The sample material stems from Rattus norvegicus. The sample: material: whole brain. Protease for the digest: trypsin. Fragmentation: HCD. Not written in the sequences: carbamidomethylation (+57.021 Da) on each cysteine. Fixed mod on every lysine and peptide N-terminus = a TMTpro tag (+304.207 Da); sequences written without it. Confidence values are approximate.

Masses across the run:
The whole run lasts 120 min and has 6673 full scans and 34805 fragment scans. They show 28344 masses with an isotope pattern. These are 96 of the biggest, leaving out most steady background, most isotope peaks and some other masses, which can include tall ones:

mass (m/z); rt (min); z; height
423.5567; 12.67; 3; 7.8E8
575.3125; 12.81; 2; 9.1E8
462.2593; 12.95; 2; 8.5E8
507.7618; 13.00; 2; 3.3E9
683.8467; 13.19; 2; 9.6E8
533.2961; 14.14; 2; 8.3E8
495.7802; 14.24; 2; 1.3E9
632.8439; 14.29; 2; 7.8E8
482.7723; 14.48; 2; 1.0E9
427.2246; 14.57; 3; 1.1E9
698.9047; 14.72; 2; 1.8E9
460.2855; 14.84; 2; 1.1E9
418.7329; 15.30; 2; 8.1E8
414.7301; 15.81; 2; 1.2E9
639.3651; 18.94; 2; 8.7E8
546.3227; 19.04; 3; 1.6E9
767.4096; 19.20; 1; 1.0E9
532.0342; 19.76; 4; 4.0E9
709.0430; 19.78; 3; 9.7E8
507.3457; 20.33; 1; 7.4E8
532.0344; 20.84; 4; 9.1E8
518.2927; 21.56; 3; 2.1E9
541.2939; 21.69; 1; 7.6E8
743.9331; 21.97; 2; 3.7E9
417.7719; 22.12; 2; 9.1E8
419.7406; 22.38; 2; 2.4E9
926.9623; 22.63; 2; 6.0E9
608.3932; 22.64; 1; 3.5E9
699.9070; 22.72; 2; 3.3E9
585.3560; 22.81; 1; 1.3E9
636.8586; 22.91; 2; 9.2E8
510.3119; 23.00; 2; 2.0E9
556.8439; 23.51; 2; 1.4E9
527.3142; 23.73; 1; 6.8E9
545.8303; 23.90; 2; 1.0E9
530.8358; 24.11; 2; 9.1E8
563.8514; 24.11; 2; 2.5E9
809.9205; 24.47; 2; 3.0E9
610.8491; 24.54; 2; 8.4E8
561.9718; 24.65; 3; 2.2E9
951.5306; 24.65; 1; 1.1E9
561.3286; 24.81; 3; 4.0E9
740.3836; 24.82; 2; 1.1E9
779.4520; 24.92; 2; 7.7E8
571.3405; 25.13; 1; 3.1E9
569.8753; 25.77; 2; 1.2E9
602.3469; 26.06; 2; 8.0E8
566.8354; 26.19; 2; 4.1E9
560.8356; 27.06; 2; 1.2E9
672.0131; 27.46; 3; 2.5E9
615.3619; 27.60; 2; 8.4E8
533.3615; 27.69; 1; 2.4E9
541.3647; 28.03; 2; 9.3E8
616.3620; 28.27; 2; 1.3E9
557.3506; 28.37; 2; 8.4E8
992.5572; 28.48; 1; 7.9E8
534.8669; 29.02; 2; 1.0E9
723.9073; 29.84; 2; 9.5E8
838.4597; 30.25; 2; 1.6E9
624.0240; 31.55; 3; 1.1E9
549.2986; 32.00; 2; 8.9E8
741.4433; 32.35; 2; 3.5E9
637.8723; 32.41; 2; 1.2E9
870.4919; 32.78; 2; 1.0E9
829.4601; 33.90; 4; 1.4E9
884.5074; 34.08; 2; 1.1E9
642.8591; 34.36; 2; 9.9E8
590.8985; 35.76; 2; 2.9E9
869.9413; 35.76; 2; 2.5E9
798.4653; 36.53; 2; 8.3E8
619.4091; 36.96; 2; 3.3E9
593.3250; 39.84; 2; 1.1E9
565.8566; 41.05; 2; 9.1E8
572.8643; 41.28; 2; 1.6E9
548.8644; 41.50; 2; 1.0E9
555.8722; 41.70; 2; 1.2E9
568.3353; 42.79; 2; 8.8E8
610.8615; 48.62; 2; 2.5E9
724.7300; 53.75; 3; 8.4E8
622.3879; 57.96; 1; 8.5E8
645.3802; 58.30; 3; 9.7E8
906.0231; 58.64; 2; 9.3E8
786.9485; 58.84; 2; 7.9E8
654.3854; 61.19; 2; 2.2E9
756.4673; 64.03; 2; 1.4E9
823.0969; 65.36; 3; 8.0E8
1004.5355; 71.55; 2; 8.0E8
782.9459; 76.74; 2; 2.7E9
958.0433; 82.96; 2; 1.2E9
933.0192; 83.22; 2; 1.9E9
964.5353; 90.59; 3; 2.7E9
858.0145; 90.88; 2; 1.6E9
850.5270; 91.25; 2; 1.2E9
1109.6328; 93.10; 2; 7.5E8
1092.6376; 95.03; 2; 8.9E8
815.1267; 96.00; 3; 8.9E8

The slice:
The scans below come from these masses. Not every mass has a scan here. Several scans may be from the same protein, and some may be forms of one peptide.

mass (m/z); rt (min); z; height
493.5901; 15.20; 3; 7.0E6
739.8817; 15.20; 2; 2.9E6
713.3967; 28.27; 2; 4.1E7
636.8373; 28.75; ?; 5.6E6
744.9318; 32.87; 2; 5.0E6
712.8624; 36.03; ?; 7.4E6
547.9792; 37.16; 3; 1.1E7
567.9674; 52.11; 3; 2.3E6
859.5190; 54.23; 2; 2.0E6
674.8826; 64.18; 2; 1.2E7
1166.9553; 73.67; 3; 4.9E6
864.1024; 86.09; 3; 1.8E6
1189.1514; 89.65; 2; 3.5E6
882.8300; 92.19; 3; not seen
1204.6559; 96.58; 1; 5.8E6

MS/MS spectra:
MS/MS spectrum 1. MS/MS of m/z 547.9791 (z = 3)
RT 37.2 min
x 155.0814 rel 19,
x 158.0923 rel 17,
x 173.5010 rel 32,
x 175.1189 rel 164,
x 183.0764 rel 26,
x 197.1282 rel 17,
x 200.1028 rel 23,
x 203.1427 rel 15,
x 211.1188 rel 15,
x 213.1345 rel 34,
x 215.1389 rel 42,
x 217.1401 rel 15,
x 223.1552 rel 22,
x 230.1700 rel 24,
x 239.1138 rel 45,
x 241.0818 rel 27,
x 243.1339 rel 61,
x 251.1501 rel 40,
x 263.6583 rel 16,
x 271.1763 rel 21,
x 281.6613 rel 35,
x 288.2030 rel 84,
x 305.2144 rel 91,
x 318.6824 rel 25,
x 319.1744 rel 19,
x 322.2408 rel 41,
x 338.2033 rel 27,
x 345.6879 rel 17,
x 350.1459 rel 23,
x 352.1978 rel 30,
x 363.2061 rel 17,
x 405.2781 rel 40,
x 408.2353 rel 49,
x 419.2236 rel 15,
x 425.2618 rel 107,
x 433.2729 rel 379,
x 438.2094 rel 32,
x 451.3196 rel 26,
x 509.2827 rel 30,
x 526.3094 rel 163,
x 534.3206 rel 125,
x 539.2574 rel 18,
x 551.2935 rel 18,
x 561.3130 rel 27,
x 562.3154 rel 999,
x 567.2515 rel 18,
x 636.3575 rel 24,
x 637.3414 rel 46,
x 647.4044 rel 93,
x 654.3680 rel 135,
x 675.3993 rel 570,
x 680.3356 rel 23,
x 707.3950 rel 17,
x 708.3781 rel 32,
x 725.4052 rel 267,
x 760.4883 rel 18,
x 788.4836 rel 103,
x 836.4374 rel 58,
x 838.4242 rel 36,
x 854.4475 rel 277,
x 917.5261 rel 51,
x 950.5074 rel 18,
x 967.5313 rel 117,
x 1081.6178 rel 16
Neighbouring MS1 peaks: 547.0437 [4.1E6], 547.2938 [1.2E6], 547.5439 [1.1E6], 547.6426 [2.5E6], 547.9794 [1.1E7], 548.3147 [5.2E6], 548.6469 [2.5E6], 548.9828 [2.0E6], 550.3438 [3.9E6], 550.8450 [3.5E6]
Match: QELLEAQTHIR
Probability: 99%
Protein: Dehydrogenase/reductase SDR family member 11 (Dhrs11, G3V978)
Peak annotations:
x 155.0814 rel 19 label none,
x 158.0923 rel 17 label y1-17,
x 173.5010 rel 32 label none,
x 175.1189 rel 164 label y1,
x 183.0764 rel 26 label none,
x 197.1282 rel 17 label none,
x 200.1028 rel 23 label int(AQ),
x 203.1427 rel 15 label none,
x 211.1188 rel 15 label int(TH-28),
x 213.1345 rel 34 label y3^2,
x 215.1389 rel 42 label int(EL-28),
x 217.1401 rel 15 label none,
x 223.1552 rel 22 label int(HI-28),
x 230.1700 rel 24 label none,
x 239.1138 rel 45 label int(TH),
x 241.0818 rel 27 label none,
x 243.1339 rel 61 label int(EL),
x 251.1501 rel 40 label int(HI),
x 263.6583 rel 16 label y4^2,
x 271.1763 rel 21 label y2-17,
x 281.6613 rel 35 label none,
x 288.2030 rel 84 label y2,
x 305.2144 rel 91 label whole tag,
x 318.6824 rel 25 label y5-18^2,
x 319.1744 rel 19 label y5-17^2,
x 322.2408 rel 41 label none,
x 338.2033 rel 27 label none,
x 345.6879 rel 17 label none,
x 350.1459 rel 23 label none,
x 352.1978 rel 30 label int(THI),
x 363.2061 rel 17 label y6^2,
x 405.2781 rel 40 label a1,
x 408.2353 rel 49 label y3-17,
x 419.2236 rel 15 label none,
x 425.2618 rel 107 label y3,
x 433.2729 rel 379 label b1,
x 438.2094 rel 32 label int(AQTH),
x 451.3196 rel 26 label none,
x 509.2827 rel 30 label y4-17,
x 526.3094 rel 163 label y4,
x 534.3206 rel 125 label a2,
x 539.2574 rel 18 label none,
x 551.2935 rel 18 label none,
x 561.3130 rel 27 label none,
x 562.3154 rel 999 label b2,
x 567.2515 rel 18 label none,
x 636.3575 rel 24 label y5-18,
x 637.3414 rel 46 label y5-17,
x 647.4044 rel 93 label a3,
x 654.3680 rel 135 label y5,
x 675.3993 rel 570 label b3,
x 680.3356 rel 23 label none,
x 707.3950 rel 17 label y6-18,
x 708.3781 rel 32 label y6-17,
x 725.4052 rel 267 label y6,
x 760.4883 rel 18 label a4,
x 788.4836 rel 103 label b4,
x 836.4374 rel 58 label y7-18,
x 838.4242 rel 36 label none,
x 854.4475 rel 277 label y7,
x 917.5261 rel 51 label b5,
x 950.5074 rel 18 label y8-17,
x 967.5313 rel 117 label y8,
x 1081.6178 rel 16 label none

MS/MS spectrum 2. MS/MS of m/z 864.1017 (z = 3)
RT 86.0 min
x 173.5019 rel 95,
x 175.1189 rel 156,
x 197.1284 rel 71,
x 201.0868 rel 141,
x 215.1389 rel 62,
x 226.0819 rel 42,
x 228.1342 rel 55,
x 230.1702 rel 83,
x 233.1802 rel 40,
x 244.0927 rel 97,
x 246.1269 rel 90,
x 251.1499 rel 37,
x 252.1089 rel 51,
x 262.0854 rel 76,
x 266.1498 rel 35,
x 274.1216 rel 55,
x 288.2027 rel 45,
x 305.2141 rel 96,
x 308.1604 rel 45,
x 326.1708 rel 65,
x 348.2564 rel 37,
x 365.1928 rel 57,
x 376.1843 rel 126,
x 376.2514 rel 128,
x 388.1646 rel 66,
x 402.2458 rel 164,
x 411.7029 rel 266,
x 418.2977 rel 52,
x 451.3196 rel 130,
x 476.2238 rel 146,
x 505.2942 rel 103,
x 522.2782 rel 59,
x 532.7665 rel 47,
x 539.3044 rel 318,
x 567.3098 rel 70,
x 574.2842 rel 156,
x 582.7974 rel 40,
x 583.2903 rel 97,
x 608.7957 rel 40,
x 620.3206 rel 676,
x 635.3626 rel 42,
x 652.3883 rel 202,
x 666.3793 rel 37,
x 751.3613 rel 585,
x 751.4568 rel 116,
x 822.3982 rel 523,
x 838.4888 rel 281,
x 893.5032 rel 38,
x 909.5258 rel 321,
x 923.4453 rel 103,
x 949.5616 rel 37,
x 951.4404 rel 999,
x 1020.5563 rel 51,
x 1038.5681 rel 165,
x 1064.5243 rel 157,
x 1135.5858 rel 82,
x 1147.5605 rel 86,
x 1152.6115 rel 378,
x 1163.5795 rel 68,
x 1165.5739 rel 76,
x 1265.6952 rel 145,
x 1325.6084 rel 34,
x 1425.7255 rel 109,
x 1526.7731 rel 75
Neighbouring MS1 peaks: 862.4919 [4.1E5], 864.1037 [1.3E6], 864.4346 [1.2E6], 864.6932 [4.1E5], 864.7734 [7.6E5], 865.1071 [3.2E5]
Match: AEDMAELTCLNEASVLHNLR
Probability: 99%
Protein: Myosin heavy chain 14 (Myh14, F1LNF0)
Peak annotations:
x 173.5019 rel 95 label none,
x 175.1189 rel 156 label y1,
x 197.1284 rel 71 label int(LT-18),
x 201.0868 rel 141 label int(AE),
x 215.1389 rel 62 label int(LT),
x 226.0819 rel 42 label int(NE-18),
x 228.1342 rel 55 label int(LN),
x 230.1702 rel 83 label none,
x 233.1802 rel 40 label none,
x 244.0927 rel 97 label int(NE),
x 246.1269 rel 90 label int(CL-28),
x 251.1499 rel 37 label int(LH),
x 252.1089 rel 51 label int(HN),
x 262.0854 rel 76 label int(TC),
x 266.1498 rel 35 label none,
x 274.1216 rel 55 label int(CL),
x 288.2027 rel 45 label y2,
x 305.2141 rel 96 label whole tag,
x 308.1604 rel 45 label none,
x 326.1708 rel 65 label none,
x 348.2564 rel 37 label a1,
x 365.1928 rel 57 label int(LHN),
x 376.1843 rel 126 label none,
x 376.2514 rel 128 label b1,
x 388.1646 rel 66 label int(CLN),
x 402.2458 rel 164 label y3,
x 411.7029 rel 266 label none,
x 418.2977 rel 52 label none,
x 451.3196 rel 130 label none,
x 476.2238 rel 146 label none,
x 505.2942 rel 103 label b2,
x 522.2782 rel 59 label y4-17,
x 532.7665 rel 47 label none,
x 539.3044 rel 318 label y4,
x 567.3098 rel 70 label none,
x 574.2842 rel 156 label none,
x 582.7974 rel 40 label none,
x 583.2903 rel 97 label none,
x 608.7957 rel 40 label none,
x 620.3206 rel 676 label b3,
x 635.3626 rel 42 label y5-17,
x 652.3883 rel 202 label y5,
x 666.3793 rel 37 label none,
x 751.3613 rel 585 label b4,
x 751.4568 rel 116 label y6,
x 822.3982 rel 523 label b5,
x 838.4888 rel 281 label y7,
x 893.5032 rel 38 label none,
x 909.5258 rel 321 label y8,
x 923.4453 rel 103 label a6,
x 949.5616 rel 37 label none,
x 951.4404 rel 999 label b6,
x 1020.5563 rel 51 label y9-18,
x 1038.5681 rel 165 label y9,
x 1064.5243 rel 157 label b7,
x 1135.5858 rel 82 label y10-17,
x 1147.5605 rel 86 label b8-18,
x 1152.6115 rel 378 label y10,
x 1163.5795 rel 68 label none,
x 1165.5739 rel 76 label b8,
x 1265.6952 rel 145 label y11,
x 1325.6084 rel 34 label b9,
x 1425.7255 rel 109 label y12,
x 1526.7731 rel 75 label y13

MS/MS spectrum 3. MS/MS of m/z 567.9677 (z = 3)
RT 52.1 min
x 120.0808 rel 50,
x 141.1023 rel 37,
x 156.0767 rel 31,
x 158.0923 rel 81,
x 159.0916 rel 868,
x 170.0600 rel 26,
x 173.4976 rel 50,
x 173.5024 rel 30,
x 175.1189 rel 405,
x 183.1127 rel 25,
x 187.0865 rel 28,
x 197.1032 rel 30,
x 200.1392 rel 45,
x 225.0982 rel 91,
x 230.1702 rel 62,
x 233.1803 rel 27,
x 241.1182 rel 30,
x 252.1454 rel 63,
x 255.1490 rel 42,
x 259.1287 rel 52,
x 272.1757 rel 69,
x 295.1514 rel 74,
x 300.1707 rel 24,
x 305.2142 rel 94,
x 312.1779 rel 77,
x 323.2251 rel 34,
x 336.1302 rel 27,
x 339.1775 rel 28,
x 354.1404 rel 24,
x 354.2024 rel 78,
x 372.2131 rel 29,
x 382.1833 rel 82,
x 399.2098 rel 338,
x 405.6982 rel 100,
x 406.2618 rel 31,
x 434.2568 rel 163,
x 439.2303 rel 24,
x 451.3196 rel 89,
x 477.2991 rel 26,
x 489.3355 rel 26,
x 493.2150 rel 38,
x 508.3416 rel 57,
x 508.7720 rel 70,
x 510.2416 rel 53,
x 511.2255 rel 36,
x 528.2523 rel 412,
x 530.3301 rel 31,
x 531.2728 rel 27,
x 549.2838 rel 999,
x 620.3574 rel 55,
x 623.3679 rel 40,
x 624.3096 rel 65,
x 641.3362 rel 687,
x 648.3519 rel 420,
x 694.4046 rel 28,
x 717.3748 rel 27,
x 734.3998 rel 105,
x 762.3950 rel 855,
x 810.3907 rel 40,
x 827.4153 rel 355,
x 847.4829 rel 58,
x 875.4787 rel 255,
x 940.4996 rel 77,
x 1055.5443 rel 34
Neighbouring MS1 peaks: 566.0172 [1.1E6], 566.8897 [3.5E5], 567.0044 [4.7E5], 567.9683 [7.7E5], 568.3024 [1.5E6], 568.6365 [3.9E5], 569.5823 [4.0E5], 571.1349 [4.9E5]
Match: EDVNLWLESHR
Probability: 99%
Protein: Sterile alpha motif domain containing 9 (Samd9, A0A0G2JVW6)
Peak annotations:
x 120.0808 rel 50 label none,
x 141.1023 rel 37 label none,
x 156.0767 rel 31 label none,
x 158.0923 rel 81 label y1-17,
x 159.0916 rel 868 label W immonium,
x 170.0600 rel 26 label none,
x 173.4976 rel 50 label none,
x 173.5024 rel 30 label none,
x 175.1189 rel 405 label y1,
x 183.1127 rel 25 label none,
x 187.0865 rel 28 label none,
x 197.1032 rel 30 label int(SH-28),
x 200.1392 rel 45 label none,
x 225.0982 rel 91 label int(SH),
x 230.1702 rel 62 label none,
x 233.1803 rel 27 label none,
x 241.1182 rel 30 label none,
x 252.1454 rel 63 label none,
x 255.1490 rel 42 label none,
x 259.1287 rel 52 label none,
x 272.1757 rel 69 label int(LW-28),
x 295.1514 rel 74 label y2-17,
x 300.1707 rel 24 label int(LW),
x 305.2142 rel 94 label whole tag,
x 312.1779 rel 77 label y2,
x 323.2251 rel 34 label none,
x 336.1302 rel 27 label int(ESH-18),
x 339.1775 rel 28 label none,
x 354.1404 rel 24 label int(ESH),
x 354.2024 rel 78 label none,
x 372.2131 rel 29 label none,
x 382.1833 rel 82 label y3-17,
x 399.2098 rel 338 label y3,
x 405.6982 rel 100 label y6-17^2,
x 406.2618 rel 31 label a1,
x 434.2568 rel 163 label b1,
x 439.2303 rel 24 label none,
x 451.3196 rel 89 label none,
x 477.2991 rel 26 label none,
x 489.3355 rel 26 label none,
x 493.2150 rel 38 label none,
x 508.3416 rel 57 label none,
x 508.7720 rel 70 label none,
x 510.2416 rel 53 label y4-18,
x 511.2255 rel 36 label y4-17,
x 528.2523 rel 412 label y4,
x 530.3301 rel 31 label none,
x 531.2728 rel 27 label b2-18,
x 549.2838 rel 999 label b2,
x 620.3574 rel 55 label a3,
x 623.3679 rel 40 label none,
x 624.3096 rel 65 label y5-17,
x 641.3362 rel 687 label y5,
x 648.3519 rel 420 label b3,
x 694.4046 rel 28 label none,
x 717.3748 rel 27 label none,
x 734.3998 rel 105 label a4,
x 762.3950 rel 855 label b4,
x 810.3907 rel 40 label y6-17,
x 827.4153 rel 355 label y6,
x 847.4829 rel 58 label a5,
x 875.4787 rel 255 label b5,
x 940.4996 rel 77 label y7,
x 1055.5443 rel 34 label none

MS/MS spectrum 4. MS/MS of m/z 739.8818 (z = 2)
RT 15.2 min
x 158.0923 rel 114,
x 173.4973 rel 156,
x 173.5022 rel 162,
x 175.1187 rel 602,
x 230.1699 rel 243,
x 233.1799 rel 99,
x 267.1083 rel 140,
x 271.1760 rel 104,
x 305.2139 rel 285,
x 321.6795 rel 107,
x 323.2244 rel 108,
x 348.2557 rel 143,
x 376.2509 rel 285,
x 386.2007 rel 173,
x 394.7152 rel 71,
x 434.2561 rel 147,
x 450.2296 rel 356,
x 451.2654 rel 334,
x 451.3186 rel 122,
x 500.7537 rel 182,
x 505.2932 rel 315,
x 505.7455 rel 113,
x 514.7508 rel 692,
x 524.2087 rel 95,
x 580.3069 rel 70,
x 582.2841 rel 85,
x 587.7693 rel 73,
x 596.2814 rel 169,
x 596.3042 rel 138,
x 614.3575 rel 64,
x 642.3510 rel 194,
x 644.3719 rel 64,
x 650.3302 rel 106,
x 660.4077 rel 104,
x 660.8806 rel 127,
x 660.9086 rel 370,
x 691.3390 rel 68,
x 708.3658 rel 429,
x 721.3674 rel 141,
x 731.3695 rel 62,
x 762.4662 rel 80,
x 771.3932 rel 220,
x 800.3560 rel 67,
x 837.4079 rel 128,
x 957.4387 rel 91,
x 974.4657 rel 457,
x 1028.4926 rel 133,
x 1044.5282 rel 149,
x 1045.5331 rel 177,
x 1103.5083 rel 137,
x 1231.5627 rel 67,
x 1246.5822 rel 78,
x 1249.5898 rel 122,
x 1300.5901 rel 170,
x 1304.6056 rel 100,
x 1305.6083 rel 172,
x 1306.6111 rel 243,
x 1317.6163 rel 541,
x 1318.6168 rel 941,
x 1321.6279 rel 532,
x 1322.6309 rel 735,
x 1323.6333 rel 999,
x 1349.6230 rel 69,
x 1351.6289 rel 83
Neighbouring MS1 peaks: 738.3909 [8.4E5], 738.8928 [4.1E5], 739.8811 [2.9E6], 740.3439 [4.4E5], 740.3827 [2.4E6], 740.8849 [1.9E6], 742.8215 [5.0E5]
Match: AEHEQEYIR
Probability: 99%
Protein: non-specific serine/threonine protein kinase (Tnik, A0A0G2K490)
Peak annotations:
x 158.0923 rel 114 label y1-17,
x 173.4973 rel 156 label none,
x 173.5022 rel 162 label none,
x 175.1187 rel 602 label y1,
x 230.1699 rel 243 label none,
x 233.1799 rel 99 label none,
x 267.1083 rel 140 label none,
x 271.1760 rel 104 label y2-17,
x 305.2139 rel 285 label whole tag,
x 321.6795 rel 107 label none,
x 323.2244 rel 108 label none,
x 348.2557 rel 143 label a1,
x 376.2509 rel 285 label b1,
x 386.2007 rel 173 label b4^2,
x 394.7152 rel 71 label none,
x 434.2561 rel 147 label none,
x 450.2296 rel 356 label b5^2,
x 451.2654 rel 334 label y3,
x 451.3186 rel 122 label none,
x 500.7537 rel 182 label none,
x 505.2932 rel 315 label b2,
x 505.7455 rel 113 label b6-18^2,
x 514.7508 rel 692 label b6^2,
x 524.2087 rel 95 label int(EHEQ),
x 580.3069 rel 70 label y4,
x 582.2841 rel 85 label none,
x 587.7693 rel 73 label b7-17^2,
x 596.2814 rel 169 label b7^2,
x 596.3042 rel 138 label none,
x 614.3575 rel 64 label a3,
x 642.3510 rel 194 label b3,
x 644.3719 rel 64 label none,
x 650.3302 rel 106 label none,
x 660.4077 rel 104 label none,
x 660.8806 rel 127 label none,
x 660.9086 rel 370 label none,
x 691.3390 rel 68 label y5-17,
x 708.3658 rel 429 label y5,
x 721.3674 rel 141 label none,
x 731.3695 rel 62 label parent-17^2,
x 762.4662 rel 80 label none,
x 771.3932 rel 220 label b4,
x 800.3560 rel 67 label none,
x 837.4079 rel 128 label y6,
x 957.4387 rel 91 label y7-17,
x 974.4657 rel 457 label y7,
x 1028.4926 rel 133 label b6,
x 1044.5282 rel 149 label none,
x 1045.5331 rel 177 label none,
x 1103.5083 rel 137 label y8,
x 1231.5627 rel 67 label none,
x 1246.5822 rel 78 label none,
x 1249.5898 rel 122 label none,
x 1300.5901 rel 170 label none,
x 1304.6056 rel 100 label none,
x 1305.6083 rel 172 label none,
x 1306.6111 rel 243 label none,
x 1317.6163 rel 541 label none,
x 1318.6168 rel 941 label none,
x 1321.6279 rel 532 label none,
x 1322.6309 rel 735 label none,
x 1323.6333 rel 999 label none,
x 1349.6230 rel 69 label none,
x 1351.6289 rel 83 label none

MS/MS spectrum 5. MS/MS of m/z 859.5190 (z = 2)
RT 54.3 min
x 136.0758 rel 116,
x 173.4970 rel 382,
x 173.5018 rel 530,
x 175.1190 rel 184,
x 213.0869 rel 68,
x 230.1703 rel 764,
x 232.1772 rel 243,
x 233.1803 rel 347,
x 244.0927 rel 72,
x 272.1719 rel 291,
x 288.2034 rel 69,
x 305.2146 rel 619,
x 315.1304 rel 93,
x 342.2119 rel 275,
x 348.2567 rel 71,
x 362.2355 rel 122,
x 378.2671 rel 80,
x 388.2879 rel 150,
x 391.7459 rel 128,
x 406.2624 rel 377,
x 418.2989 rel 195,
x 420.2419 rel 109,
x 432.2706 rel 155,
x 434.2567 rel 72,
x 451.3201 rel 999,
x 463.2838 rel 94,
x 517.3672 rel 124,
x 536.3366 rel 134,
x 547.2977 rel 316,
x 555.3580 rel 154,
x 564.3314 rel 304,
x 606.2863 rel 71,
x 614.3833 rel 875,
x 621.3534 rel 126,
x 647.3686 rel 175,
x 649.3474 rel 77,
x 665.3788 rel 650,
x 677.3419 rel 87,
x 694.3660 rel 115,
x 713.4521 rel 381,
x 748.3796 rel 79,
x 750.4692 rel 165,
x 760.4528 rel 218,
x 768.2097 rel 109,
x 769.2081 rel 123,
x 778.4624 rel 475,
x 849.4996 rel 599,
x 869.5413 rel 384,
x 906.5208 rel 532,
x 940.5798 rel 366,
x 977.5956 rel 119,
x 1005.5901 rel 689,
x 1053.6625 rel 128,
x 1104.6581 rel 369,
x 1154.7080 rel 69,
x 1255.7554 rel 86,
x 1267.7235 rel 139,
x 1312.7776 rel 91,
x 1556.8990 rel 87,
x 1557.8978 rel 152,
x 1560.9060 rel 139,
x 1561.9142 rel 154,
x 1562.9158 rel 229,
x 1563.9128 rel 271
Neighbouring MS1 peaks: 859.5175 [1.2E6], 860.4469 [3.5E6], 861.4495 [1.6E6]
Match: TGTTIAGVVYK
Probability: 99%
Protein: Proteasome subunit beta type-7 (Psmb7, Q9JHW0)
Peak annotations:
x 136.0758 rel 116 label Y immonium,
x 173.4970 rel 382 label none,
x 173.5018 rel 530 label none,
x 175.1190 rel 184 label none,
x 213.0869 rel 68 label none,
x 230.1703 rel 764 label none,
x 232.1772 rel 243 label none,
x 233.1803 rel 347 label none,
x 244.0927 rel 72 label none,
x 272.1719 rel 291 label none,
x 288.2034 rel 69 label none,
x 305.2146 rel 619 label whole tag,
x 315.1304 rel 93 label none,
x 342.2119 rel 275 label none,
x 348.2567 rel 71 label none,
x 362.2355 rel 122 label none,
x 378.2671 rel 80 label a1,
x 388.2879 rel 150 label none,
x 391.7459 rel 128 label none,
x 406.2624 rel 377 label b1,
x 418.2989 rel 195 label none,
x 420.2419 rel 109 label none,
x 432.2706 rel 155 label none,
x 434.2567 rel 72 label none,
x 451.3201 rel 999 label y1,
x 463.2838 rel 94 label b2,
x 517.3672 rel 124 label none,
x 536.3366 rel 134 label a3,
x 547.2977 rel 316 label none,
x 555.3580 rel 154 label none,
x 564.3314 rel 304 label b3,
x 606.2863 rel 71 label none,
x 614.3833 rel 875 label y2,
x 621.3534 rel 126 label none,
x 647.3686 rel 175 label b4-18,
x 649.3474 rel 77 label none,
x 665.3788 rel 650 label b4,
x 677.3419 rel 87 label none,
x 694.3660 rel 115 label none,
x 713.4521 rel 381 label y3,
x 748.3796 rel 79 label none,
x 750.4692 rel 165 label a5,
x 760.4528 rel 218 label b5-18,
x 768.2097 rel 109 label none,
x 769.2081 rel 123 label none,
x 778.4624 rel 475 label b5,
x 849.4996 rel 599 label b6,
x 869.5413 rel 384 label y5,
x 906.5208 rel 532 label b7,
x 940.5798 rel 366 label y6,
x 977.5956 rel 119 label a8,
x 1005.5901 rel 689 label b8,
x 1053.6625 rel 128 label y7,
x 1104.6581 rel 369 label b9,
x 1154.7080 rel 69 label y8,
x 1255.7554 rel 86 label y9,
x 1267.7235 rel 139 label b10,
x 1312.7776 rel 91 label y10,
x 1556.8990 rel 87 label none,
x 1557.8978 rel 152 label none,
x 1560.9060 rel 139 label none,
x 1561.9142 rel 154 label none,
x 1562.9158 rel 229 label none,
x 1563.9128 rel 271 label none

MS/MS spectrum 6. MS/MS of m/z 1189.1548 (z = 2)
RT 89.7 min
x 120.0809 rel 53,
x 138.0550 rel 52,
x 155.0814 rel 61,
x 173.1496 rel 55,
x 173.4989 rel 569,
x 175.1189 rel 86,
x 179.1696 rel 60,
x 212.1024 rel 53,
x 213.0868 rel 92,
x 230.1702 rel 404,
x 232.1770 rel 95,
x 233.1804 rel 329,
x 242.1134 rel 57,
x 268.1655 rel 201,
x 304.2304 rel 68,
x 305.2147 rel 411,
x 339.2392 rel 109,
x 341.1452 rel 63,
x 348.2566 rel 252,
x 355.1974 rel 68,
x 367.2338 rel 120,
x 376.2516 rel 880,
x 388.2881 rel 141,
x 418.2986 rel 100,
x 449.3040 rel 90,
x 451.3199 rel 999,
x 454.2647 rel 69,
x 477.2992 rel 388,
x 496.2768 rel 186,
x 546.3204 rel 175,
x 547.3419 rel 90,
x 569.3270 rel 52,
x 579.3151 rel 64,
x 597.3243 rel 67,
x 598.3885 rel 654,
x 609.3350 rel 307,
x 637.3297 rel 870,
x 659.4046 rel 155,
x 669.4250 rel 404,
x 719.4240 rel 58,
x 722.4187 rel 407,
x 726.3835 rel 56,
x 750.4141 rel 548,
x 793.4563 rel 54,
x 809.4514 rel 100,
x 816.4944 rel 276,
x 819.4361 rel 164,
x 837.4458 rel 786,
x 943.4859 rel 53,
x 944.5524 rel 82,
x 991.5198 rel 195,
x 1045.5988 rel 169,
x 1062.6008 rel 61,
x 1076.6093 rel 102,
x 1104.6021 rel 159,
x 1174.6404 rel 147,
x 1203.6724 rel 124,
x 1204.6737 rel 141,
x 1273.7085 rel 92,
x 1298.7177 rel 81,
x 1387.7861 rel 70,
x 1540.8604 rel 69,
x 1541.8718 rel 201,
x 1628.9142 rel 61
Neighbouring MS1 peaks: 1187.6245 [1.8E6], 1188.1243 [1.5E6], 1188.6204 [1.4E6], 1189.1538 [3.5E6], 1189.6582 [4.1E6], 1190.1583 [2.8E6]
Match: ATCISPGLVETQFAFK
Probability: 99%
Protein: Dehydrogenase/reductase SDR family member 11 (Dhrs11, G3V978)
Peak annotations:
x 120.0809 rel 53 label F immonium,
x 138.0550 rel 52 label none,
x 155.0814 rel 61 label int(PG),
x 173.1496 rel 55 label none,
x 173.4989 rel 569 label none,
x 175.1189 rel 86 label none,
x 179.1696 rel 60 label none,
x 212.1024 rel 53 label none,
x 213.0868 rel 92 label none,
x 230.1702 rel 404 label none,
x 232.1770 rel 95 label none,
x 233.1804 rel 329 label none,
x 242.1134 rel 57 label int(SPG),
x 268.1655 rel 201 label int(PGL),
x 304.2304 rel 68 label none,
x 305.2147 rel 411 label whole tag,
x 339.2392 rel 109 label none,
x 341.1452 rel 63 label none,
x 348.2566 rel 252 label a1,
x 355.1974 rel 68 label int(ISPG),
x 367.2338 rel 120 label int(PGLV),
x 376.2516 rel 880 label b1,
x 388.2881 rel 141 label none,
x 418.2986 rel 100 label none,
x 449.3040 rel 90 label a2,
x 451.3199 rel 999 label y1,
x 454.2647 rel 69 label none,
x 477.2992 rel 388 label b2,
x 496.2768 rel 186 label int(PGLVE),
x 546.3204 rel 175 label none,
x 547.3419 rel 90 label none,
x 569.3270 rel 52 label none,
x 579.3151 rel 64 label none,
x 597.3243 rel 67 label int(PGLVET),
x 598.3885 rel 654 label y2,
x 609.3350 rel 307 label a3,
x 637.3297 rel 870 label b3,
x 659.4046 rel 155 label none,
x 669.4250 rel 404 label y3,
x 719.4240 rel 58 label none,
x 722.4187 rel 407 label y10^2,
x 726.3835 rel 56 label none,
x 750.4141 rel 548 label b4,
x 793.4563 rel 54 label none,
x 809.4514 rel 100 label a5,
x 816.4944 rel 276 label y4,
x 819.4361 rel 164 label b5-18,
x 837.4458 rel 786 label b5,
x 943.4859 rel 53 label none,
x 944.5524 rel 82 label y5,
x 991.5198 rel 195 label b7,
x 1045.5988 rel 169 label y6,
x 1062.6008 rel 61 label none,
x 1076.6093 rel 102 label a8,
x 1104.6021 rel 159 label b8,
x 1174.6404 rel 147 label y7,
x 1203.6724 rel 124 label b9,
x 1204.6737 rel 141 label b9 13C,
x 1273.7085 rel 92 label y8,
x 1298.7177 rel 81 label none,
x 1387.7861 rel 70 label none,
x 1540.8604 rel 69 label y11,
x 1541.8718 rel 201 label none,
x 1628.9142 rel 61 label none

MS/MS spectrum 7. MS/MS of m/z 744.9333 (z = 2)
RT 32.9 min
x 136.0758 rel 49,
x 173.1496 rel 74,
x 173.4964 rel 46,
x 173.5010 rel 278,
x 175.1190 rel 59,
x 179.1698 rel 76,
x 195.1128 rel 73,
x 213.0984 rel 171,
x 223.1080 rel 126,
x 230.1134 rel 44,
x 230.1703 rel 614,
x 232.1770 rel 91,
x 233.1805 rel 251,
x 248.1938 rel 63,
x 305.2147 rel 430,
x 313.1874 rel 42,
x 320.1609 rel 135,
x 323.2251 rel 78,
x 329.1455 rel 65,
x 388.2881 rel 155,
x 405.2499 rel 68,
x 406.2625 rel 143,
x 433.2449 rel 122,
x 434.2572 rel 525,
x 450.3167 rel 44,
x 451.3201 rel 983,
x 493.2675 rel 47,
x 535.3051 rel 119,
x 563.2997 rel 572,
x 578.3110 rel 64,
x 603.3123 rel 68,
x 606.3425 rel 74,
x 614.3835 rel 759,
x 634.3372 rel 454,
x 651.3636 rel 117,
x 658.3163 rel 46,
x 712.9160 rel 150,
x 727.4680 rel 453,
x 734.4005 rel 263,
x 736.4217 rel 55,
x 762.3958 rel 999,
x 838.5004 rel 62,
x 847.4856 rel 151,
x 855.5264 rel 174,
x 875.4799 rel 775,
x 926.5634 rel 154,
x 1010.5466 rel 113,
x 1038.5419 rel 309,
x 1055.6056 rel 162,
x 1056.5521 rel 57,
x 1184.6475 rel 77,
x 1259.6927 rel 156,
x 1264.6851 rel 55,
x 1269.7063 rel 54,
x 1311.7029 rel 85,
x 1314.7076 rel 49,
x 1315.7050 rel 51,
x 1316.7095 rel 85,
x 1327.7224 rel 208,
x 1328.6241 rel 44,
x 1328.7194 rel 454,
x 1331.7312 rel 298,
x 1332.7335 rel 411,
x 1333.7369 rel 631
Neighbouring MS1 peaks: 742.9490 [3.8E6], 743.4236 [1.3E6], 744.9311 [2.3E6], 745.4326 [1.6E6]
Match: EEAQLYK
Probability: 99%
Protein: Exocyst complex component 3 (Exoc3, Q62825)
Peak annotations:
x 136.0758 rel 49 label Y immonium,
x 173.1496 rel 74 label none,
x 173.4964 rel 46 label none,
x 173.5010 rel 278 label none,
x 175.1190 rel 59 label none,
x 179.1698 rel 76 label none,
x 195.1128 rel 73 label none,
x 213.0984 rel 171 label none,
x 223.1080 rel 126 label none,
x 230.1134 rel 44 label none,
x 230.1703 rel 614 label none,
x 232.1770 rel 91 label none,
x 233.1805 rel 251 label none,
x 248.1938 rel 63 label none,
x 305.2147 rel 430 label whole tag,
x 313.1874 rel 42 label int(AQL),
x 320.1609 rel 135 label none,
x 323.2251 rel 78 label none,
x 329.1455 rel 65 label int(EAQ),
x 388.2881 rel 155 label none,
x 405.2499 rel 68 label none,
x 406.2625 rel 143 label a1,
x 433.2449 rel 122 label none,
x 434.2572 rel 525 label b1,
x 450.3167 rel 44 label none,
x 451.3201 rel 983 label y1,
x 493.2675 rel 47 label none,
x 535.3051 rel 119 label a2,
x 563.2997 rel 572 label b2,
x 578.3110 rel 64 label none,
x 603.3123 rel 68 label none,
x 606.3425 rel 74 label a3,
x 614.3835 rel 759 label y2,
x 634.3372 rel 454 label b3,
x 651.3636 rel 117 label none,
x 658.3163 rel 46 label none,
x 712.9160 rel 150 label none,
x 727.4680 rel 453 label y3,
x 734.4005 rel 263 label a4,
x 736.4217 rel 55 label parent-17^2,
x 762.3958 rel 999 label b4,
x 838.5004 rel 62 label y4-17,
x 847.4856 rel 151 label a5,
x 855.5264 rel 174 label y4,
x 875.4799 rel 775 label b5,
x 926.5634 rel 154 label y5,
x 1010.5466 rel 113 label a6,
x 1038.5419 rel 309 label b6,
x 1055.6056 rel 162 label y6,
x 1056.5521 rel 57 label none,
x 1184.6475 rel 77 label none,
x 1259.6927 rel 156 label none,
x 1264.6851 rel 55 label none,
x 1269.7063 rel 54 label none,
x 1311.7029 rel 85 label none,
x 1314.7076 rel 49 label none,
x 1315.7050 rel 51 label none,
x 1316.7095 rel 85 label none,
x 1327.7224 rel 208 label none,
x 1328.6241 rel 44 label none,
x 1328.7194 rel 454 label none,
x 1331.7312 rel 298 label none,
x 1332.7335 rel 411 label none,
x 1333.7369 rel 631 label none

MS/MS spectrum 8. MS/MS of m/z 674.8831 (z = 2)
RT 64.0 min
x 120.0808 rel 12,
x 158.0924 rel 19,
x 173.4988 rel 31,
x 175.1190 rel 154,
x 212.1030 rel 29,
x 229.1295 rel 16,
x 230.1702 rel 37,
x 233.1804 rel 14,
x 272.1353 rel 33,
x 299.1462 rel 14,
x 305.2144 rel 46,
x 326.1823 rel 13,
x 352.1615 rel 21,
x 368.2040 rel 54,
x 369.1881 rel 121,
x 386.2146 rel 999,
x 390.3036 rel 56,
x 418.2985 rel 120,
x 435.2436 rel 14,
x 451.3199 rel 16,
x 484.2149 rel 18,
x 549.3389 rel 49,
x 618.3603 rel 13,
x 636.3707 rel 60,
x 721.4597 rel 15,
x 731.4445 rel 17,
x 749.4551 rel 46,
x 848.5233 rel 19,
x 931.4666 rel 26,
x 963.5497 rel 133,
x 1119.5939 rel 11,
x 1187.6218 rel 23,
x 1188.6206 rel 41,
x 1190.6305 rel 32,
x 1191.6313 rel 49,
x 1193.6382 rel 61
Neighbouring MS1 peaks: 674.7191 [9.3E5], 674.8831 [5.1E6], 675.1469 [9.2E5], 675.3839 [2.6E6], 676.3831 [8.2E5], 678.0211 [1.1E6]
Match: IMSIVDPNR
Probability: 99%
Protein: Alpha-actinin-1 (Actn1, Q9Z1P2)
Peak annotations:
x 120.0808 rel 12 label none,
x 158.0924 rel 19 label y1-17,
x 173.4988 rel 31 label none,
x 175.1190 rel 154 label y1,
x 212.1030 rel 29 label int(PN),
x 229.1295 rel 16 label none,
x 230.1702 rel 37 label none,
x 233.1804 rel 14 label none,
x 272.1353 rel 33 label y2-17,
x 299.1462 rel 14 label none,
x 305.2144 rel 46 label whole tag,
x 326.1823 rel 13 label none,
x 352.1615 rel 21 label none,
x 368.2040 rel 54 label y3-18,
x 369.1881 rel 121 label y3-17,
x 386.2146 rel 999 label y3,
x 390.3036 rel 56 label a1,
x 418.2985 rel 120 label b1,
x 435.2436 rel 14 label none,
x 451.3199 rel 16 label none,
x 484.2149 rel 18 label y4-17,
x 549.3389 rel 49 label b2,
x 618.3603 rel 13 label b3-18,
x 636.3707 rel 60 label b3,
x 721.4597 rel 15 label a4,
x 731.4445 rel 17 label b4-18,
x 749.4551 rel 46 label b4,
x 848.5233 rel 19 label b5,
x 931.4666 rel 26 label y8,
x 963.5497 rel 133 label b6,
x 1119.5939 rel 11 label none,
x 1187.6218 rel 23 label none,
x 1188.6206 rel 41 label none,
x 1190.6305 rel 32 label none,
x 1191.6313 rel 49 label none,
x 1193.6382 rel 61 label none

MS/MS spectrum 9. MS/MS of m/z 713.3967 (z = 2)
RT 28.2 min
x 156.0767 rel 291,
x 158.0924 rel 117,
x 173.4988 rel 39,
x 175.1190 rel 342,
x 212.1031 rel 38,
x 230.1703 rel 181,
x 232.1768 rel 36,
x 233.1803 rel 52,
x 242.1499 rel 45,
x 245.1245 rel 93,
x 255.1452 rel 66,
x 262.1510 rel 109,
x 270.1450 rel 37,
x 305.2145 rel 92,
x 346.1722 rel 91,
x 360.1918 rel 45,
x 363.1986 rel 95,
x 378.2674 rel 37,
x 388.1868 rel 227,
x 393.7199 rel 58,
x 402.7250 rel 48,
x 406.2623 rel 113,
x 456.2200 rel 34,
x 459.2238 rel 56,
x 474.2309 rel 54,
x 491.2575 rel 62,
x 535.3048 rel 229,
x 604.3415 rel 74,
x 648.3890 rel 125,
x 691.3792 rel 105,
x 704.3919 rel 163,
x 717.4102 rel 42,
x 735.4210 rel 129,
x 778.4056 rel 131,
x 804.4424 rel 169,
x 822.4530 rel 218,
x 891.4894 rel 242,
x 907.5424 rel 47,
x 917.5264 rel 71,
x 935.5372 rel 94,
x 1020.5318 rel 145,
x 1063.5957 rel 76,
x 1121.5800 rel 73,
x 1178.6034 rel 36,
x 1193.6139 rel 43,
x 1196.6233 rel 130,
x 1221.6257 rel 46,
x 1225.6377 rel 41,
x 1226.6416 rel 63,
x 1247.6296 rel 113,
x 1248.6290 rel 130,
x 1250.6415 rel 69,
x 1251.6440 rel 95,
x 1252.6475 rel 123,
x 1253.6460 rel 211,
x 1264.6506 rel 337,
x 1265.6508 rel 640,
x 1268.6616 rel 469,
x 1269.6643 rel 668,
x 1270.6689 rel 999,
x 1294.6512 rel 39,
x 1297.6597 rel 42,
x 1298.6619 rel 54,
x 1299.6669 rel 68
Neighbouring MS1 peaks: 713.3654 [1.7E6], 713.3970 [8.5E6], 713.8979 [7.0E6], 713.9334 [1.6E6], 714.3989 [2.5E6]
Match: TELSSLQTSR
Probability: 99%
Protein: Myosin heavy chain 14 (Myh14, F1LNF0)
Peak annotations:
x 156.0767 rel 291 label none,
x 158.0924 rel 117 label y1-17,
x 173.4988 rel 39 label none,
x 175.1190 rel 342 label y1,
x 212.1031 rel 38 label none,
x 230.1703 rel 181 label none,
x 232.1768 rel 36 label none,
x 233.1803 rel 52 label none,
x 242.1499 rel 45 label none,
x 245.1245 rel 93 label y2-17,
x 255.1452 rel 66 label none,
x 262.1510 rel 109 label y2,
x 270.1450 rel 37 label none,
x 305.2145 rel 92 label whole tag,
x 346.1722 rel 91 label y3-17,
x 360.1918 rel 45 label none,
x 363.1986 rel 95 label y3,
x 378.2674 rel 37 label a1,
x 388.1868 rel 227 label none,
x 393.7199 rel 58 label none,
x 402.7250 rel 48 label none,
x 406.2623 rel 113 label b1,
x 456.2200 rel 34 label none,
x 459.2238 rel 56 label none,
x 474.2309 rel 54 label y4-17,
x 491.2575 rel 62 label y4,
x 535.3048 rel 229 label b2,
x 604.3415 rel 74 label y5,
x 648.3890 rel 125 label b3,
x 691.3792 rel 105 label y6,
x 704.3919 rel 163 label parent-18^2,
x 717.4102 rel 42 label b4-18,
x 735.4210 rel 129 label b4,
x 778.4056 rel 131 label y7,
x 804.4424 rel 169 label b5-18,
x 822.4530 rel 218 label b5,
x 891.4894 rel 242 label y8,
x 907.5424 rel 47 label a6,
x 917.5264 rel 71 label b6-18,
x 935.5372 rel 94 label b6,
x 1020.5318 rel 145 label y9,
x 1063.5957 rel 76 label b7,
x 1121.5800 rel 73 label none,
x 1178.6034 rel 36 label none,
x 1193.6139 rel 43 label none,
x 1196.6233 rel 130 label none,
x 1221.6257 rel 46 label none,
x 1225.6377 rel 41 label none,
x 1226.6416 rel 63 label none,
x 1247.6296 rel 113 label none,
x 1248.6290 rel 130 label none,
x 1250.6415 rel 69 label none,
x 1251.6440 rel 95 label none,
x 1252.6475 rel 123 label none,
x 1253.6460 rel 211 label none,
x 1264.6506 rel 337 label none,
x 1265.6508 rel 640 label none,
x 1268.6616 rel 469 label none,
x 1269.6643 rel 668 label none,
x 1270.6689 rel 999 label none,
x 1294.6512 rel 39 label none,
x 1297.6597 rel 42 label none,
x 1298.6619 rel 54 label none,
x 1299.6669 rel 68 label none

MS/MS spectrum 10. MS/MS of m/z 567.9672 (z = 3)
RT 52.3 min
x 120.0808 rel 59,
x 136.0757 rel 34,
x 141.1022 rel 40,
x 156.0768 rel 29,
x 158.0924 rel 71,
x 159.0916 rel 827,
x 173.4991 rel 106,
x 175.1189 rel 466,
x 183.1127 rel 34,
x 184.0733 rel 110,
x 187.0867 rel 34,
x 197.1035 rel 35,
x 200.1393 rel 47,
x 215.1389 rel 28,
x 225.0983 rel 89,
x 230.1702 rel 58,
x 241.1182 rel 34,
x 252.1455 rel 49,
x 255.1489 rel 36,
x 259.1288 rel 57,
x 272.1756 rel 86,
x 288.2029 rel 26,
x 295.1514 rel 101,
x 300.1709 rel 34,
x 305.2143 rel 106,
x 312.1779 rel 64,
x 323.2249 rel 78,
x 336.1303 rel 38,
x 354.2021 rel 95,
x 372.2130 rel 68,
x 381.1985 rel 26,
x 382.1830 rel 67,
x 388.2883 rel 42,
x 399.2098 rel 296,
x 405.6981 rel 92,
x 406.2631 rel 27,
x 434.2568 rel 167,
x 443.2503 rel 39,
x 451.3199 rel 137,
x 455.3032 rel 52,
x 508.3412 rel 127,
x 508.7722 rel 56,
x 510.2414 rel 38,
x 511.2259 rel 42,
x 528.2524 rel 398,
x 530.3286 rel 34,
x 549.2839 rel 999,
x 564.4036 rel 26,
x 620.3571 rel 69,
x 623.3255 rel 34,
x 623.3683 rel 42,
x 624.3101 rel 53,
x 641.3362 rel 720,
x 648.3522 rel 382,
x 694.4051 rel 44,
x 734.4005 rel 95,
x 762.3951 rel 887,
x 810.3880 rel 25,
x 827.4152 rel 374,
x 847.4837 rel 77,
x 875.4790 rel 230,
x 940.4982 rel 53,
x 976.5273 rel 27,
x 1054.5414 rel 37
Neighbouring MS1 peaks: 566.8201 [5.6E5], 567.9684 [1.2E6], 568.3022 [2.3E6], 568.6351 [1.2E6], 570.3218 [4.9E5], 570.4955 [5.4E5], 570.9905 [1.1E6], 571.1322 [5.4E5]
Same precursor as scan 3 and at about the same time. Recurring here: that scan's b5, y1, y2, y3, y4, y5, y6 and y7.
Match: EDVNLWLESHR
Probability: 99%
Protein: Sterile alpha motif domain containing 9 (Samd9, A0A0G2JVW6)
Peak annotations:
x 120.0808 rel 59 label none,
x 136.0757 rel 34 label none,
x 141.1022 rel 40 label none,
x 156.0768 rel 29 label none,
x 158.0924 rel 71 label y1-17,
x 159.0916 rel 827 label W immonium,
x 173.4991 rel 106 label none,
x 175.1189 rel 466 label y1,
x 183.1127 rel 34 label none,
x 184.0733 rel 110 label none,
x 187.0867 rel 34 label none,
x 197.1035 rel 35 label int(SH-28),
x 200.1393 rel 47 label none,
x 215.1389 rel 28 label none,
x 225.0983 rel 89 label int(SH),
x 230.1702 rel 58 label none,
x 241.1182 rel 34 label none,
x 252.1455 rel 49 label none,
x 255.1489 rel 36 label none,
x 259.1288 rel 57 label none,
x 272.1756 rel 86 label int(LW-28),
x 288.2029 rel 26 label none,
x 295.1514 rel 101 label y2-17,
x 300.1709 rel 34 label int(LW),
x 305.2143 rel 106 label whole tag,
x 312.1779 rel 64 label y2,
x 323.2249 rel 78 label none,
x 336.1303 rel 38 label none,
x 354.2021 rel 95 label none,
x 372.2130 rel 68 label none,
x 381.1985 rel 26 label y3-18,
x 382.1830 rel 67 label y3-17,
x 388.2883 rel 42 label none,
x 399.2098 rel 296 label y3,
x 405.6981 rel 92 label y6-17^2,
x 406.2631 rel 27 label a1,
x 434.2568 rel 167 label b1,
x 443.2503 rel 39 label none,
x 451.3199 rel 137 label none,
x 455.3032 rel 52 label none,
x 508.3412 rel 127 label none,
x 508.7722 rel 56 label none,
x 510.2414 rel 38 label y4-18,
x 511.2259 rel 42 label y4-17,
x 528.2524 rel 398 label y4,
x 530.3286 rel 34 label none,
x 549.2839 rel 999 label b2,
x 564.4036 rel 26 label none,
x 620.3571 rel 69 label a3,
x 623.3255 rel 34 label y5-18,
x 623.3683 rel 42 label none,
x 624.3101 rel 53 label y5-17,
x 641.3362 rel 720 label y5,
x 648.3522 rel 382 label b3,
x 694.4051 rel 44 label none,
x 734.4005 rel 95 label a4,
x 762.3951 rel 887 label b4,
x 810.3880 rel 25 label y6-17,
x 827.4152 rel 374 label y6,
x 847.4837 rel 77 label a5,
x 875.4790 rel 230 label b5,
x 940.4982 rel 53 label y7,
x 976.5273 rel 27 label none,
x 1054.5414 rel 37 label y8

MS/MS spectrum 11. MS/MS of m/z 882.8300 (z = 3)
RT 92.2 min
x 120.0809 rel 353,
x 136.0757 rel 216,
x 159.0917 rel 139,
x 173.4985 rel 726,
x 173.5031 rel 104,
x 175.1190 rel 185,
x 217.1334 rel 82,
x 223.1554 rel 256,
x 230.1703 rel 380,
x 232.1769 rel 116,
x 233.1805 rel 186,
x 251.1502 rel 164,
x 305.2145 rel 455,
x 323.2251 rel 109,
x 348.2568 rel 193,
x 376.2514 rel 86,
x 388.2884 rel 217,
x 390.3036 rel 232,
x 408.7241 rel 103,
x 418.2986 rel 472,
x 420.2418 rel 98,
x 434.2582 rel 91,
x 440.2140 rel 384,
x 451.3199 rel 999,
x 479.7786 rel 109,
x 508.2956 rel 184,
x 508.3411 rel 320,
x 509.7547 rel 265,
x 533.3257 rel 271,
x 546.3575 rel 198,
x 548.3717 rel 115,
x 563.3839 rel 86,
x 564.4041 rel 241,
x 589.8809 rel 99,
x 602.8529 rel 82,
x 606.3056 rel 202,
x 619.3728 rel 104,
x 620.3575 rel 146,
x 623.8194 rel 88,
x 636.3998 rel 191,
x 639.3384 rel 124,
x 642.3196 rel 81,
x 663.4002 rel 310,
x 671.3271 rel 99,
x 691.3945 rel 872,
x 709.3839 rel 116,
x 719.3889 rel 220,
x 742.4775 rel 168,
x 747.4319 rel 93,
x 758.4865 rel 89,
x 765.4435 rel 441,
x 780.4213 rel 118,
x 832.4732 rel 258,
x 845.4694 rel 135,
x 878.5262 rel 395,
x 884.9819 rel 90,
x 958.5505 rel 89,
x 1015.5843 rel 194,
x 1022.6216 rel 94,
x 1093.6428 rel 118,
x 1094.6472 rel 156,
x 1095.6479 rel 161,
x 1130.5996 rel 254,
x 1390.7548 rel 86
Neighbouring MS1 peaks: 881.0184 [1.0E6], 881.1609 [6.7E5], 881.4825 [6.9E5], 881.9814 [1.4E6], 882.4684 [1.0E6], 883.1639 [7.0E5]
Match: IDSAPGLGDFLQLHIEQGK
Probability: 99%
Protein: Neurexin-3 (Nrxn3, Q07310)
Peak annotations:
x 120.0809 rel 353 label F immonium,
x 136.0757 rel 216 label none,
x 159.0917 rel 139 label none,
x 173.4985 rel 726 label none,
x 173.5031 rel 104 label none,
x 175.1190 rel 185 label none,
x 217.1334 rel 82 label none,
x 223.1554 rel 256 label int(LH-28),
x 230.1703 rel 380 label none,
x 232.1769 rel 116 label none,
x 233.1805 rel 186 label none,
x 251.1502 rel 164 label int(LH),
x 305.2145 rel 455 label whole tag,
x 323.2251 rel 109 label none,
x 348.2568 rel 193 label none,
x 376.2514 rel 86 label none,
x 388.2884 rel 217 label none,
x 390.3036 rel 232 label a1,
x 408.7241 rel 103 label none,
x 418.2986 rel 472 label b1,
x 420.2418 rel 98 label none,
x 434.2582 rel 91 label none,
x 440.2140 rel 384 label int(PGLGD),
x 451.3199 rel 999 label y1,
x 479.7786 rel 109 label none,
x 508.2956 rel 184 label y6^2,
x 508.3411 rel 320 label y2,
x 509.7547 rel 265 label none,
x 533.3257 rel 271 label b2,
x 546.3575 rel 198 label none,
x 548.3717 rel 115 label none,
x 563.3839 rel 86 label none,
x 564.4041 rel 241 label none,
x 589.8809 rel 99 label none,
x 602.8529 rel 82 label none,
x 606.3056 rel 202 label none,
x 619.3728 rel 104 label y3-17,
x 620.3575 rel 146 label b3,
x 623.8194 rel 88 label none,
x 636.3998 rel 191 label y3,
x 639.3384 rel 124 label none,
x 642.3196 rel 81 label none,
x 663.4002 rel 310 label a4,
x 671.3271 rel 99 label none,
x 691.3945 rel 872 label b4,
x 709.3839 rel 116 label none,
x 719.3889 rel 220 label none,
x 742.4775 rel 168 label none,
x 747.4319 rel 93 label y4-18,
x 758.4865 rel 89 label none,
x 765.4435 rel 441 label y4,
x 780.4213 rel 118 label none,
x 832.4732 rel 258 label none,
x 845.4694 rel 135 label b6,
x 878.5262 rel 395 label y5,
x 884.9819 rel 90 label b14^2,
x 958.5505 rel 89 label b7,
x 1015.5843 rel 194 label none,
x 1022.6216 rel 94 label none,
x 1093.6428 rel 118 label none,
x 1094.6472 rel 156 label none,
x 1095.6479 rel 161 label none,
x 1130.5996 rel 254 label b9,
x 1390.7548 rel 86 label b11

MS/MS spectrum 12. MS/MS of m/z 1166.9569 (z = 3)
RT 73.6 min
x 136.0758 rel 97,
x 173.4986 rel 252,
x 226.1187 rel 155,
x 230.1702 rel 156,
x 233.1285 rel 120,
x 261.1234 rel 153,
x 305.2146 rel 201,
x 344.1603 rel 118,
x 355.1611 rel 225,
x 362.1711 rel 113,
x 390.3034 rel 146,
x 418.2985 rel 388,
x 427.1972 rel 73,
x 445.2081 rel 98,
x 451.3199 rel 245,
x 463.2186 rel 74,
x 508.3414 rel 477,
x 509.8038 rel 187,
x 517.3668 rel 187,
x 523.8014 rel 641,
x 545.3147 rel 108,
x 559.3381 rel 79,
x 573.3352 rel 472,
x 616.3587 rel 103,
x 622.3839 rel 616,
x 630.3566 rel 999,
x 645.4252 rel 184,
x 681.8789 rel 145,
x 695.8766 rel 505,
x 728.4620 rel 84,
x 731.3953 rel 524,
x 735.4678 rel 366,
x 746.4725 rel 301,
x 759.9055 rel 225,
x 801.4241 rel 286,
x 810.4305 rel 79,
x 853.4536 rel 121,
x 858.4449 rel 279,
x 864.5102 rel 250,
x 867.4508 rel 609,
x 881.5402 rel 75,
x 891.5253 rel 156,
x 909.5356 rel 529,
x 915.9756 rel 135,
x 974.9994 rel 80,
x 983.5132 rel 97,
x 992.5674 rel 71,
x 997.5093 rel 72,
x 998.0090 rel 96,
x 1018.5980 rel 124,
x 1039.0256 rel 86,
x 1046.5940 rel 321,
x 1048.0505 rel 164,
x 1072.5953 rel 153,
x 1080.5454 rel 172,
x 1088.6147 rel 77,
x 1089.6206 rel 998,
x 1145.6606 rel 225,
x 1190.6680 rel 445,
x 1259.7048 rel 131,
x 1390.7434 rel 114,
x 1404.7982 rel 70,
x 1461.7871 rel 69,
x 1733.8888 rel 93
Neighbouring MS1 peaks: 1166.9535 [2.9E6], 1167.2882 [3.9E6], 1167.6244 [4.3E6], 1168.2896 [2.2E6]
Match: IVQTYHVNMAGTNPYTTITPQEINGK
Probability: 99%
Protein: Alpha-actinin-1 (Actn1, Q9Z1P2)
Peak annotations:
x 136.0758 rel 97 label Y immonium,
x 173.4986 rel 252 label none,
x 226.1187 rel 155 label int(PQ),
x 230.1702 rel 156 label none,
x 233.1285 rel 120 label int(PY-28),
x 261.1234 rel 153 label int(PY),
x 305.2146 rel 201 label whole tag,
x 344.1603 rel 118 label int(PYT-18),
x 355.1611 rel 225 label int(PQE),
x 362.1711 rel 113 label int(PYT),
x 390.3034 rel 146 label a1,
x 418.2985 rel 388 label b1,
x 427.1972 rel 73 label none,
x 445.2081 rel 98 label none,
x 451.3199 rel 245 label y1,
x 463.2186 rel 74 label int(PYTT),
x 508.3414 rel 477 label y2,
x 509.8038 rel 187 label none,
x 517.3668 rel 187 label b2,
x 523.8014 rel 641 label b6^2,
x 545.3147 rel 108 label y7^2,
x 559.3381 rel 79 label none,
x 573.3352 rel 472 label b7^2,
x 616.3587 rel 103 label none,
x 622.3839 rel 616 label y3,
x 630.3566 rel 999 label b8^2,
x 645.4252 rel 184 label b3,
x 681.8789 rel 145 label none,
x 695.8766 rel 505 label b9^2,
x 728.4620 rel 84 label b4-18,
x 731.3953 rel 524 label b10^2,
x 735.4678 rel 366 label y4,
x 746.4725 rel 301 label b4,
x 759.9055 rel 225 label b11^2,
x 801.4241 rel 286 label b12-18^2,
x 810.4305 rel 79 label b12^2,
x 853.4536 rel 121 label none,
x 858.4449 rel 279 label b13-18^2,
x 864.5102 rel 250 label y5,
x 867.4508 rel 609 label b13^2,
x 881.5402 rel 75 label a5,
x 891.5253 rel 156 label b5-18,
x 909.5356 rel 529 label b5,
x 915.9756 rel 135 label b14^2,
x 974.9994 rel 80 label none,
x 983.5132 rel 97 label none,
x 992.5674 rel 71 label y6,
x 997.5093 rel 72 label b15^2,
x 998.0090 rel 96 label b15^2 13C,
x 1018.5980 rel 124 label a6,
x 1039.0256 rel 86 label b16-18^2,
x 1046.5940 rel 321 label b6,
x 1048.0505 rel 164 label none,
x 1072.5953 rel 153 label y7-17,
x 1080.5454 rel 172 label none,
x 1088.6147 rel 77 label none,
x 1089.6206 rel 998 label y7,
x 1145.6606 rel 225 label b7,
x 1190.6680 rel 445 label y8,
x 1259.7048 rel 131 label b8,
x 1390.7434 rel 114 label b9,
x 1404.7982 rel 70 label y10,
x 1461.7871 rel 69 label b10,
x 1733.8888 rel 93 label b13

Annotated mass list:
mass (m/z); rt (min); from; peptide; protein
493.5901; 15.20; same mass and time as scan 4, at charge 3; AEHEQEYIR; Tnik
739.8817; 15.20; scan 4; AEHEQEYIR; Tnik
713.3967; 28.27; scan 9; TELSSLQTSR; Myh14
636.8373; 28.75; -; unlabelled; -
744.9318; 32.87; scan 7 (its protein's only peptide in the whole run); EEAQLYK; Exoc3 (rests on one peptide)
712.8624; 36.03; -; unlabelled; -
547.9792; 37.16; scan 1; QELLEAQTHIR; Dhrs11
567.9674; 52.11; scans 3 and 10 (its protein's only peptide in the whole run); EDVNLWLESHR; Samd9 (rests on one peptide)
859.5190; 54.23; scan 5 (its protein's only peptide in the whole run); TGTTIAGVVYK; Psmb7 (rests on one peptide)
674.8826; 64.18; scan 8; IMSIVDPNR; Actn1
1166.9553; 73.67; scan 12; IVQTYHVNMAGTNPYTTITPQEINGK; Actn1
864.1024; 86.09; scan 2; AEDMAELTCLNEASVLHNLR; Myh14
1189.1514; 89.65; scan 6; ATCISPGLVETQFAFK; Dhrs11
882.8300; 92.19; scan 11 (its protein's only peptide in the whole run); IDSAPGLGDFLQLHIEQGK; Nrxn3 (rests on one peptide)
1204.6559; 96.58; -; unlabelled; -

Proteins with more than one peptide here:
- Scans 1 and 6: 2 peptides of Dehydrogenase/reductase SDR family member 11 (Dhrs11, G3V978). These scans cover residues 252-278 of its 330 residues.
- Scans 2 and 9: 2 peptides of Myosin heavy chain 14 (Myh14, F1LNF0). These scans cover residues 116-135 and 1272-1281 of its 2013 residues.
- Scans 8 and 12: 2 peptides of Alpha-actinin-1 (Actn1, Q9Z1P2). These scans cover residues 578-603 and 795-803 of its 892 residues.